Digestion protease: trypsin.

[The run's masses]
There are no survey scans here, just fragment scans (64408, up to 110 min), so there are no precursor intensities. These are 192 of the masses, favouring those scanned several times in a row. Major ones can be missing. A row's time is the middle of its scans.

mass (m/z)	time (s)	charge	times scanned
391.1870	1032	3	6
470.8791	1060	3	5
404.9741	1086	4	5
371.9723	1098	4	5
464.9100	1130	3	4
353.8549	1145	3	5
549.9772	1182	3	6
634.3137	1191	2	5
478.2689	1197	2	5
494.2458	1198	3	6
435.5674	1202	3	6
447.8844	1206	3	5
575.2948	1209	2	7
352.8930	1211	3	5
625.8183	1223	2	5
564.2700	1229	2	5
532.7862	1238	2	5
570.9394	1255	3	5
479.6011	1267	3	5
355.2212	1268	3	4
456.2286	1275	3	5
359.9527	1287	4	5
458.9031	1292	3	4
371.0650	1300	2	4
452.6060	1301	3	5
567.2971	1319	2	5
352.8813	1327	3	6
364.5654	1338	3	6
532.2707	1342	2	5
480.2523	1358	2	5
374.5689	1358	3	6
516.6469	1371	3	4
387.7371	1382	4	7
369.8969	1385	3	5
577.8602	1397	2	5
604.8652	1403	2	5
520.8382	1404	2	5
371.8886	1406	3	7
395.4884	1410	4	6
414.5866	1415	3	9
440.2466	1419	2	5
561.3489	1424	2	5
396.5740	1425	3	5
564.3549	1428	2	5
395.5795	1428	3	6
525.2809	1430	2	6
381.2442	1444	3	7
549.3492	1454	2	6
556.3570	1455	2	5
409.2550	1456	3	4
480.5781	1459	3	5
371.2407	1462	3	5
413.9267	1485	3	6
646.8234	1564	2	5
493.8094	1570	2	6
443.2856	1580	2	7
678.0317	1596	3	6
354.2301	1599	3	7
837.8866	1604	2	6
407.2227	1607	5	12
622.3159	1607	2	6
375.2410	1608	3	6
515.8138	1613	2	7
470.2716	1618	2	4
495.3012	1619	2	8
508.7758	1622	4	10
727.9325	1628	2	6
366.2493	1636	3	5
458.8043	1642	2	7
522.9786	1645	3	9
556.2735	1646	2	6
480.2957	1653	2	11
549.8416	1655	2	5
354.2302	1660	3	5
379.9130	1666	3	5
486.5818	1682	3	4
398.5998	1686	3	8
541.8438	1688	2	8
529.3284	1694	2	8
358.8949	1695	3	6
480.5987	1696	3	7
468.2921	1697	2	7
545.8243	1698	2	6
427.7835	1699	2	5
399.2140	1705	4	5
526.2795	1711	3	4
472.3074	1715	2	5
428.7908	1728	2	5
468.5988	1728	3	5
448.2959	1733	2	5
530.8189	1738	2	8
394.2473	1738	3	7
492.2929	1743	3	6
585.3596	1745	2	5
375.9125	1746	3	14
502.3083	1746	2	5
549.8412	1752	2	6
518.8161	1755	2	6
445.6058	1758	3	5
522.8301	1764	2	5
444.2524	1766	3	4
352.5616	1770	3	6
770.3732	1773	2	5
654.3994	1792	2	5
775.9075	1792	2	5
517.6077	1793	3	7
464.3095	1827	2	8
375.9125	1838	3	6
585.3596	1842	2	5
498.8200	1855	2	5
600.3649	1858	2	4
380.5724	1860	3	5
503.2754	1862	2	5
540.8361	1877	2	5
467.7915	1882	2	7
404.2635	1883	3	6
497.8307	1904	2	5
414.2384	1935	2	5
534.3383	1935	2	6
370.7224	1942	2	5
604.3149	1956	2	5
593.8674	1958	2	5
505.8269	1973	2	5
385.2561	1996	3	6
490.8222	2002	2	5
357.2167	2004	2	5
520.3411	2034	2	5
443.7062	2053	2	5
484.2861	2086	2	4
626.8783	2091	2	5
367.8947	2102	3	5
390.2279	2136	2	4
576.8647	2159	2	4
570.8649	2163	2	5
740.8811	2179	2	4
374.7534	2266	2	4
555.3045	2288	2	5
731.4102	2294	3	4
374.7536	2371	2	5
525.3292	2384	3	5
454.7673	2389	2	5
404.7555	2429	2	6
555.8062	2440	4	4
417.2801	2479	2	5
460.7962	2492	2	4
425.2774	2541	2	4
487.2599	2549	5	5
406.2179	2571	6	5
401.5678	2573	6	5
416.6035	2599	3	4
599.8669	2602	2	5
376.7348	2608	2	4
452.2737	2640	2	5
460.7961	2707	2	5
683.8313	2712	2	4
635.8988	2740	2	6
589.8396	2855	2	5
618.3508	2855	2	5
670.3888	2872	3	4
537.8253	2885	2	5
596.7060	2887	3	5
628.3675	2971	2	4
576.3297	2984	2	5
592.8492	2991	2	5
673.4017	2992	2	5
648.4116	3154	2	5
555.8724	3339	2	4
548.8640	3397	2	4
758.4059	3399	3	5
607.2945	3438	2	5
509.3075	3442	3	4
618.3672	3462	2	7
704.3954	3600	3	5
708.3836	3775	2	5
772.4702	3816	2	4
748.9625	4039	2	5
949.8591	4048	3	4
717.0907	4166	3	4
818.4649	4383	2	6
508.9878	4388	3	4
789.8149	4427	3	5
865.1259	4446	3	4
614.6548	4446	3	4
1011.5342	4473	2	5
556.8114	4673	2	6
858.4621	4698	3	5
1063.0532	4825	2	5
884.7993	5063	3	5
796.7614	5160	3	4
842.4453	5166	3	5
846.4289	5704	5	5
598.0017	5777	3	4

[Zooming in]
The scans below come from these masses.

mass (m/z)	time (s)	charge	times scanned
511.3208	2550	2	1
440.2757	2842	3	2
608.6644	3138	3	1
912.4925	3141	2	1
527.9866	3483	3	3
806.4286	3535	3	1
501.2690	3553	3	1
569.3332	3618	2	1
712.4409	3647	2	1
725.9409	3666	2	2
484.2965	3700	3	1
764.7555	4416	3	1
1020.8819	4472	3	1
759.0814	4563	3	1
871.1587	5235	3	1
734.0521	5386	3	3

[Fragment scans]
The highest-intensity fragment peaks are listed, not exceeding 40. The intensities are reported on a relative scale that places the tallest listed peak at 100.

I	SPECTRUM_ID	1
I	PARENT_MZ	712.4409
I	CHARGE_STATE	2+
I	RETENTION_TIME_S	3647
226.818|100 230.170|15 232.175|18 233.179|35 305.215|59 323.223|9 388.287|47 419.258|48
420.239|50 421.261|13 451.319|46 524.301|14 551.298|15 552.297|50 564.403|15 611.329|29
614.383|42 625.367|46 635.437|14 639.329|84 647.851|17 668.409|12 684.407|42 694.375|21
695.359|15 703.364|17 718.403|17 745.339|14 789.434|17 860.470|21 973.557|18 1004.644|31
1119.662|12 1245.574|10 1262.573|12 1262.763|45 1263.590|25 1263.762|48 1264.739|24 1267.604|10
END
Candidate: [TMTpro]-N[Deamidated]GLQAALK[TMTpro]
Estimated confidence: 98%
Labelled peaks: 305.215 = tag ion, 420.239 = b(1), 451.319 = y(1), 1004.644 = y(7), 860.470 = b(6), 973.557 = b(7), 718.403 = b(4), 789.434 = b(5), 564.403 = y(2), 635.437 = y(3)

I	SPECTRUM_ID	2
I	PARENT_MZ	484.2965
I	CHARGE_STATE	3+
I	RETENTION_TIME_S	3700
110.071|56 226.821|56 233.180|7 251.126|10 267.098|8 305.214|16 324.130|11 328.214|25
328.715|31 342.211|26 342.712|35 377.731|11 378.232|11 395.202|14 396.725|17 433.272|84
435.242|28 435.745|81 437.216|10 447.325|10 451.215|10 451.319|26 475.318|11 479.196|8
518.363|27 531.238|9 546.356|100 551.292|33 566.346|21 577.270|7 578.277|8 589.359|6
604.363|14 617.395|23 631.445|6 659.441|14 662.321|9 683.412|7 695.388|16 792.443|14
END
Candidate: [TMTpro]-AGLLPEDK[TMTpro]
Estimated confidence: 99%
Labelled peaks: 546.356 = b(3), 433.272 = b(2), 518.363 = a(3), 451.319 = y(1), 566.346 = y(2), 396.725 = y(4)^2, 695.388 = y(3), 305.214 = tag ion, 659.441 = b(4), 792.443 = y(4), 631.445 = a(4)

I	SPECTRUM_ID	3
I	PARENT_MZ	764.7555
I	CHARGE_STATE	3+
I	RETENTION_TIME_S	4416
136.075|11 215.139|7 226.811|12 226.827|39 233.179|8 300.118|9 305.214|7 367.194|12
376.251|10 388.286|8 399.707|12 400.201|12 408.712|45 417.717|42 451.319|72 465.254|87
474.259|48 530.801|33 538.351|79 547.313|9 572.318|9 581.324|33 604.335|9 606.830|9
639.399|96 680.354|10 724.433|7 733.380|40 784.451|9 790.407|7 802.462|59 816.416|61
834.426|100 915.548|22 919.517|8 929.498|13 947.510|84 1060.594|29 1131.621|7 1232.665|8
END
Candidate: [TMTpro]-AGNGETILTSELYTSK[TMTpro]
Estimated confidence: 99%
Labelled peaks: 834.426 = b(6), 639.399 = y(3), 947.510 = b(7), 538.351 = y(2), 451.319 = y(1), 816.416 = b(6)-18, 802.462 = y(4), 733.380 = b(5), 1060.594 = b(8), 915.548 = y(5), 929.498 = b(7)-18, 136.075 = immonium Y, 376.251 = b(1), 604.335 = b(4), 547.313 = b(3), 784.451 = y(4)-18, 919.517 = a(7), 1232.665 = y(8), 215.139 = int TI, 305.214 = tag ion, 1131.621 = y(7)

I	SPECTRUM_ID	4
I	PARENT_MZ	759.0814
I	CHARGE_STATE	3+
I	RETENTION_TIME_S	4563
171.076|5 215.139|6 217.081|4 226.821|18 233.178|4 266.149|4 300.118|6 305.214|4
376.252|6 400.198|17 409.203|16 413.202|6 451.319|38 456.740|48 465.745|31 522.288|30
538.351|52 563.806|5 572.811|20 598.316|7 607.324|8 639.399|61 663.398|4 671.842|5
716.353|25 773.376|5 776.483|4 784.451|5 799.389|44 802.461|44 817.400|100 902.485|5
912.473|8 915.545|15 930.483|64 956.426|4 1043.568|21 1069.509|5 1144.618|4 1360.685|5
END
Against scan 3, this peptide measures about 17.02 Da lighter. The peaks in common include that scan's b(1), y(1), y(2), y(3), y(4) and y(5). Shifted by that mass: scan 3's b(5) to 716.353, b(6) to 817.400, b(7) to 930.483, b(8) to 1043.568.
Candidate: [TMTpro]-AGN[Ammonia-loss]GETILTSELYTSK[TMTpro]
Estimated confidence: 70%
Also possible: anything else (prob. 30%)
Labelled peaks: 817.400 = b(6), 930.483 = b(7), 639.399 = y(3), 538.351 = y(2), 802.461 = y(4), 799.389 = b(6)-18, 451.319 = y(1), 716.353 = b(5), 1043.568 = b(8), 915.545 = y(5), 912.473 = b(7)-18, 376.252 = b(1), 215.139 = int TI, 784.451 = y(4)-18, 902.485 = a(7), 1360.685 = b(11), 1144.618 = b(9), 217.081 = int SE, 305.214 = tag ion

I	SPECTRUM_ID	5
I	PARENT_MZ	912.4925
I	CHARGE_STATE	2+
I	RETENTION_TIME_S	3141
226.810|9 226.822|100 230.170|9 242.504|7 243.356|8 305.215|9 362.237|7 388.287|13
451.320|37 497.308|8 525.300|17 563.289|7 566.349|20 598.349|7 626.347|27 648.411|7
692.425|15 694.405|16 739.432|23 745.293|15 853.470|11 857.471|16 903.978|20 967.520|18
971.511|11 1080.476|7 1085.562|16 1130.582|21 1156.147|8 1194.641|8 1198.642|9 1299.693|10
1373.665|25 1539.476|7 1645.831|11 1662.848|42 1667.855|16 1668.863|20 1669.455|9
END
Candidate: [TMTpro]-GYTINNYQDK[TMTpro]
Estimated confidence: 99%
Labelled peaks: 451.320 = y(1), 626.347 = b(3), 1373.665 = b(9), 739.432 = b(4), 1130.582 = b(7), 566.349 = y(2), 903.978 = precursor-17^2, 967.520 = b(6), 525.300 = b(2), 694.405 = y(3), 857.471 = y(4), 1085.562 = y(6), 971.511 = y(5), 853.470 = b(5), 1299.693 = y(8), 305.215 = tag ion, 1198.642 = y(7), 497.308 = a(2), 362.237 = b(1), 598.349 = a(3)

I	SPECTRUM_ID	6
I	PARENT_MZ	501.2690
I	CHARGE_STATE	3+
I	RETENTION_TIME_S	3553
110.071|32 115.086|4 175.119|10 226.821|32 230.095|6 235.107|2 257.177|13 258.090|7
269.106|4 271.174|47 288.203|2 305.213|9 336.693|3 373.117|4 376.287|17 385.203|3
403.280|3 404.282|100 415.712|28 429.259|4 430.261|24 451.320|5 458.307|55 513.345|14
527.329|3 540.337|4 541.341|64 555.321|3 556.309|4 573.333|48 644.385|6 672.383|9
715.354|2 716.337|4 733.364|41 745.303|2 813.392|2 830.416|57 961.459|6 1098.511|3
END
Candidate: [TMTpro]-VHMPC[Carbamidomethyl]N[Deamidated]GILR
Estimated confidence: 99%
Labelled peaks: 404.282 = b(1), 541.341 = b(2), 830.416 = y(7), 458.307 = y(4), 573.333 = y(5), 271.174 = b(2)^2, 733.364 = y(6), 110.071 = immonium H, 415.712 = y(7)^2, 376.287 = a(1), 513.345 = a(2), 175.119 = y(1), 305.213 = tag ion, 672.383 = b(3), 258.090 = int PC[Carbamidomethyl], 644.385 = a(3), 961.459 = y(8), 230.095 = int PC[Carbamidomethyl]-28, 556.309 = y(5)-17, 269.106 = int HM, 373.117 = int PC[Carbamidomethyl]N[Deamidated], 716.337 = y(6)-17, 1098.511 = y(9), 336.693 = b(3)^2, 288.203 = y(2), 813.392 = y(7)-17

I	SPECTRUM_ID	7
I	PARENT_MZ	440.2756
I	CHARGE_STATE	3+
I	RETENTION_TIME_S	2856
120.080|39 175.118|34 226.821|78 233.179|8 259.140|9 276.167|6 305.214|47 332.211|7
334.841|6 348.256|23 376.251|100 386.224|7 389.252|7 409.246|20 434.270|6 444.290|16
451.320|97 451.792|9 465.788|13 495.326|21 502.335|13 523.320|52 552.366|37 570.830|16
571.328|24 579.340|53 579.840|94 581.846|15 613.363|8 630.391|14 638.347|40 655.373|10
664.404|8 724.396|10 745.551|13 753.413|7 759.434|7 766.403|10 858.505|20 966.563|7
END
Candidate: [TMTpro]-RVEQLITR
Estimated confidence: 99%
Labelled peaks: 305.214 = tag ion, 175.118 = y(1), 858.505 = y(7), 409.246 = b(4)^2, 630.391 = y(5), 465.788 = b(5)^2, 502.335 = y(4), 259.140 = y(2)-17, 613.363 = y(5)-17, 759.434 = y(6), 389.252 = y(3), 276.167 = y(2), 434.270 = precursor-18^3

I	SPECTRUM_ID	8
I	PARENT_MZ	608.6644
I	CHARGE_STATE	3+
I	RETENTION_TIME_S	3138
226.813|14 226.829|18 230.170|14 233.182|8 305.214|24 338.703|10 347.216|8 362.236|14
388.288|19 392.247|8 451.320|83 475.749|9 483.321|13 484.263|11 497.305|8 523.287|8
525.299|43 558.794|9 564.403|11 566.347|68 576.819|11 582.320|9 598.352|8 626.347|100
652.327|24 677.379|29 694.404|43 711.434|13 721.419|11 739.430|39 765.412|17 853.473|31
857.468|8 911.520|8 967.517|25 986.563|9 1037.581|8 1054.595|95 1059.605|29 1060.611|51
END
Same neutral mass as scan 5, in a different charge state and at about the same time. Recurring here: that scan's b(3), b(4), b(5), b(6), y(1), y(2), y(3) and y(4).
Candidate: [TMTpro]-GYTINNYQDK[TMTpro]
Estimated confidence: 99%
Labelled peaks: 626.347 = b(3), 451.320 = y(1), 566.347 = y(2), 525.299 = b(2), 694.404 = y(3), 739.430 = b(4), 853.473 = b(5), 677.379 = y(3)-17, 967.517 = b(6), 305.214 = tag ion, 362.236 = b(1), 711.434 = a(4), 721.419 = b(4)-18, 338.703 = y(3)-18^2, 497.305 = a(2), 598.352 = a(3), 857.468 = y(4)

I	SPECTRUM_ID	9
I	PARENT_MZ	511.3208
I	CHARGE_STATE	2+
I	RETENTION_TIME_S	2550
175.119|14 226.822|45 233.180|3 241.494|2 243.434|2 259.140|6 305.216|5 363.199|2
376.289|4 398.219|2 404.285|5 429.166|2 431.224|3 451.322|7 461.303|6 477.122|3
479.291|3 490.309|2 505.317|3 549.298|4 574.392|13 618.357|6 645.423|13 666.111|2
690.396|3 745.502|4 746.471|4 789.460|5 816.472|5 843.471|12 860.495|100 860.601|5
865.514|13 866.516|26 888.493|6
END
Candidate: [TMTpro]-VGIATTR
Estimated confidence: 90%
Labelled peaks: 175.119 = y(1), 574.392 = b(3), 645.423 = b(4), 618.357 = y(6), 461.303 = b(2), 259.140 = y(2)-17, 404.285 = b(1), 305.216 = tag ion, 746.471 = b(5), 376.289 = a(1), 431.224 = y(4)-17

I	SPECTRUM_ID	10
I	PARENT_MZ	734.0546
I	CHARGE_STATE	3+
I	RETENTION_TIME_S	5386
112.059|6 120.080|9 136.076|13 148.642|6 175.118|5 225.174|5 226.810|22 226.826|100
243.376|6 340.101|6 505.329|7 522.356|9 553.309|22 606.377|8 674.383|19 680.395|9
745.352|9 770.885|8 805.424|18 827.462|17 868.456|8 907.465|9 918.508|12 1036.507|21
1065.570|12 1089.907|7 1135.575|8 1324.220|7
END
Candidate: [TMTpro]-VTTEN[Deamidated]GEVFLMGLVTER
Estimated confidence: 95%
Labelled peaks: 1036.507 = b(7), 674.383 = y(6), 805.424 = y(7), 1065.570 = y(9), 918.508 = y(8), 907.465 = b(6), 120.080 = immonium F, 1135.575 = b(8), 606.377 = b(3), 505.329 = b(2), 175.118 = y(1)

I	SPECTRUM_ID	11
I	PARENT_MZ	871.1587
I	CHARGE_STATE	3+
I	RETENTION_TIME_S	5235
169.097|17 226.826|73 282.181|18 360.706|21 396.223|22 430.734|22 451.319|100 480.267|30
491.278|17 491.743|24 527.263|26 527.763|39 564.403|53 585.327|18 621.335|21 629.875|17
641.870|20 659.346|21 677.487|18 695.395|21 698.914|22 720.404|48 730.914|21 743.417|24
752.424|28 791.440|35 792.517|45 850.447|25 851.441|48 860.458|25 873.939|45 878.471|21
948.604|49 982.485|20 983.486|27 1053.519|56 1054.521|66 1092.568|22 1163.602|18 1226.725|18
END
Candidate: [TMTpro]-QGMVASVDATATQVGVDILK[TMTpro]
Estimated confidence: 99%
Labelled peaks: 451.319 = y(1), 564.403 = y(2), 948.604 = y(6), 720.404 = b(4), 792.517 = y(4), 791.440 = b(5), 860.458 = b(6)-18, 1092.568 = b(8), 621.335 = b(3), 878.471 = b(6), 677.487 = y(3), 1163.602 = b(9)

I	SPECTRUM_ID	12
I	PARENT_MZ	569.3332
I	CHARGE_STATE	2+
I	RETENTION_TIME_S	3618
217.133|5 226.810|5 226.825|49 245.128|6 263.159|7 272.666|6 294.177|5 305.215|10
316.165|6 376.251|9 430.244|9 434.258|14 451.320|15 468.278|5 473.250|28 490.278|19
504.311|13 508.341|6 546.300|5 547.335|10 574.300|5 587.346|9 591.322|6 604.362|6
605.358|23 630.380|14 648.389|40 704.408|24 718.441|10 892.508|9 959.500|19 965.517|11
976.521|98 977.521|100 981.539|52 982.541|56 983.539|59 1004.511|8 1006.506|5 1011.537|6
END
Candidate: [TMTpro]-ELTPFAR
Estimated confidence: 98%
Labelled peaks: 648.389 = b(3), 473.250 = y(4)-17, 704.408 = y(6), 490.278 = y(4), 434.258 = b(1), 630.380 = b(3)-18, 305.215 = tag ion, 547.335 = b(2), 892.508 = b(5), 316.165 = int PFA, 591.322 = y(5), 574.300 = y(5)-17

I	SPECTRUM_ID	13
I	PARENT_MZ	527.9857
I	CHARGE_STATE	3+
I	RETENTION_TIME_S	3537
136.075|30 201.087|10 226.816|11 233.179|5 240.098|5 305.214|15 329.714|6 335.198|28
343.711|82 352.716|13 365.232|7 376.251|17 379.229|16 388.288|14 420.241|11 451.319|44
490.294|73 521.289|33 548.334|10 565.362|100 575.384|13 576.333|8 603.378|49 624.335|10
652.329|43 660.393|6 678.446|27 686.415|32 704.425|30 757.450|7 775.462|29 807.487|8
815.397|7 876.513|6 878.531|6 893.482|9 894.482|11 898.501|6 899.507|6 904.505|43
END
Candidate: [TMTpro]-ANLTAQ[Deamidated]INK[TMTpro]
Estimated confidence: 99%
Labelled peaks: 565.362 = y(2), 490.294 = b(2), 603.378 = b(3), 451.319 = y(1), 904.505 = b(6), 686.415 = b(4)-18, 704.425 = b(4), 775.462 = b(5), 678.446 = y(3), 376.251 = b(1), 305.214 = tag ion, 575.384 = a(3), 201.087 = int AQ[Deamidated], 548.334 = y(2)-17, 807.487 = y(4), 757.450 = b(5)-18, 878.531 = y(5), 876.513 = a(6)

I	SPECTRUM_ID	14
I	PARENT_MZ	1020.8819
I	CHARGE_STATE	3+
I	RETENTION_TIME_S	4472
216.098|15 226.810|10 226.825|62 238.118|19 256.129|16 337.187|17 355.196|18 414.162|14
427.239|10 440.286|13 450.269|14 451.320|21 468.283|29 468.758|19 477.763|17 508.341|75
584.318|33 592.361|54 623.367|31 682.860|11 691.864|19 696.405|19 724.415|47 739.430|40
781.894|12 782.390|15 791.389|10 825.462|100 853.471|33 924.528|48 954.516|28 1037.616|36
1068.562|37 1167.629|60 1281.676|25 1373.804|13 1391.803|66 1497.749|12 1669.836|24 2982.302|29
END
Candidate: [TMTpro]-STVFNTNVNTDTAPGTVLVTTDGK[TMTpro]
Estimated confidence: 99%
Labelled peaks: 825.462 = y(5), 508.341 = y(2), 1391.803 = y(11), 1167.629 = b(8), 592.361 = b(3), 924.528 = y(6), 724.415 = y(4), 739.430 = b(4), 1068.562 = b(7), 1037.616 = y(7), 853.471 = b(5), 623.367 = y(3), 468.283 = int PGTVL, 954.516 = b(6), 1281.676 = b(9), 1669.836 = b(13), 451.320 = y(1), 238.118 = int PGT-18, 696.405 = y(11)^2, 355.196 = int PGTV, 256.129 = int PGT, 216.098 = int NT, 1373.804 = y(11)-18, 1497.749 = b(11)

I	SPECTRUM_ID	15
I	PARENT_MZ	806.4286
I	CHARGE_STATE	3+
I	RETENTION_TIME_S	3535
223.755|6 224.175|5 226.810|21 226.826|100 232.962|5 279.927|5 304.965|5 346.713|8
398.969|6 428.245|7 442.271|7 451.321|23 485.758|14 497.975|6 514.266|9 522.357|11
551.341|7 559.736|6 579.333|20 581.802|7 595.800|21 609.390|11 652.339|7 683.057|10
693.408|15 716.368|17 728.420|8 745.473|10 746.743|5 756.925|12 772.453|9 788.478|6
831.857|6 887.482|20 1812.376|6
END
Candidate: [TMTpro]-HHLYN[Deamidated]GYLQVDYSAK[TMTpro]
Estimated confidence: 99%
Labelled peaks: 451.321 = y(1), 595.800 = b(7)^2, 887.482 = y(5), 579.333 = b(2), 716.368 = b(9)^2, 485.758 = b(5)^2, 609.390 = y(3), 522.357 = y(2), 514.266 = b(6)^2, 772.453 = y(4), 346.713 = b(3)^2, 442.271 = b(1), 551.341 = a(2), 652.339 = b(8)^2, 428.245 = b(4)^2

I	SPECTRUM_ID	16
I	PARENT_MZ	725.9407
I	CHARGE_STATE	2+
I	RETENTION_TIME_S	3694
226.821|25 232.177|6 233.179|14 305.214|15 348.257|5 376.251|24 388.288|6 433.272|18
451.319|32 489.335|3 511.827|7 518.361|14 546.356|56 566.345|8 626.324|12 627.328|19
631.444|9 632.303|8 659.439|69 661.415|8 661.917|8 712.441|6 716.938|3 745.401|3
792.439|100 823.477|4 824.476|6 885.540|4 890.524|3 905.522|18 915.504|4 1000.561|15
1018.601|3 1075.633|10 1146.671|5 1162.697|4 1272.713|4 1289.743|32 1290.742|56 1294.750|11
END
Same neutral mass as scan 2, in a different charge state and at about the same time. Recurring here: scan 2's b(2), b(3), b(4), y(1), y(2) and y(4).
Candidate: [TMTpro]-AGLLPEDK[TMTpro]
Estimated confidence: 99%
Labelled peaks: 792.439 = y(4), 659.439 = b(4), 546.356 = b(3), 451.319 = y(1), 376.251 = b(1), 433.272 = b(2), 905.522 = y(5), 305.214 = tag ion, 1000.561 = b(7), 518.361 = a(3), 1075.633 = y(7), 631.444 = a(4), 566.345 = y(2), 348.257 = a(1), 885.540 = b(6), 1018.601 = y(6), 716.938 = precursor-18^2

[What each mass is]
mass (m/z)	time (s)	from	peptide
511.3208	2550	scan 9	[TMTpro]-VGIATTR
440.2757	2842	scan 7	[TMTpro]-RVEQLITR
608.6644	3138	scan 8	[TMTpro]-GYTINNYQDK[TMTpro]
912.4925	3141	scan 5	[TMTpro]-GYTINNYQDK[TMTpro]
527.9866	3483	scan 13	[TMTpro]-ANLTAQ[Deamidated]INK[TMTpro]
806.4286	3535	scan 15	[TMTpro]-HHLYN[Deamidated]GYLQVDYSAK[TMTpro]
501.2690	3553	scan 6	[TMTpro]-VHMPC[Carbamidomethyl]N[Deamidated]GILR
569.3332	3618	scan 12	[TMTpro]-ELTPFAR
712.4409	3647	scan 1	[TMTpro]-N[Deamidated]GLQAALK[TMTpro]
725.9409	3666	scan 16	[TMTpro]-AGLLPEDK[TMTpro]
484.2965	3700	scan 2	[TMTpro]-AGLLPEDK[TMTpro]
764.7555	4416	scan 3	[TMTpro]-AGNGETILTSELYTSK[TMTpro]
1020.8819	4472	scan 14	[TMTpro]-STVFNTNVNTDTAPGTVLVTTDGK[TMTpro]
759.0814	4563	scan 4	[TMTpro]-AGN[Ammonia-loss]GETILTSELYTSK[TMTpro] (uncertain)
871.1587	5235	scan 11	[TMTpro]-QGMVASVDATATQVGVDILK[TMTpro]
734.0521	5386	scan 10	[TMTpro]-VTTEN[Deamidated]GEVFLMGLVTER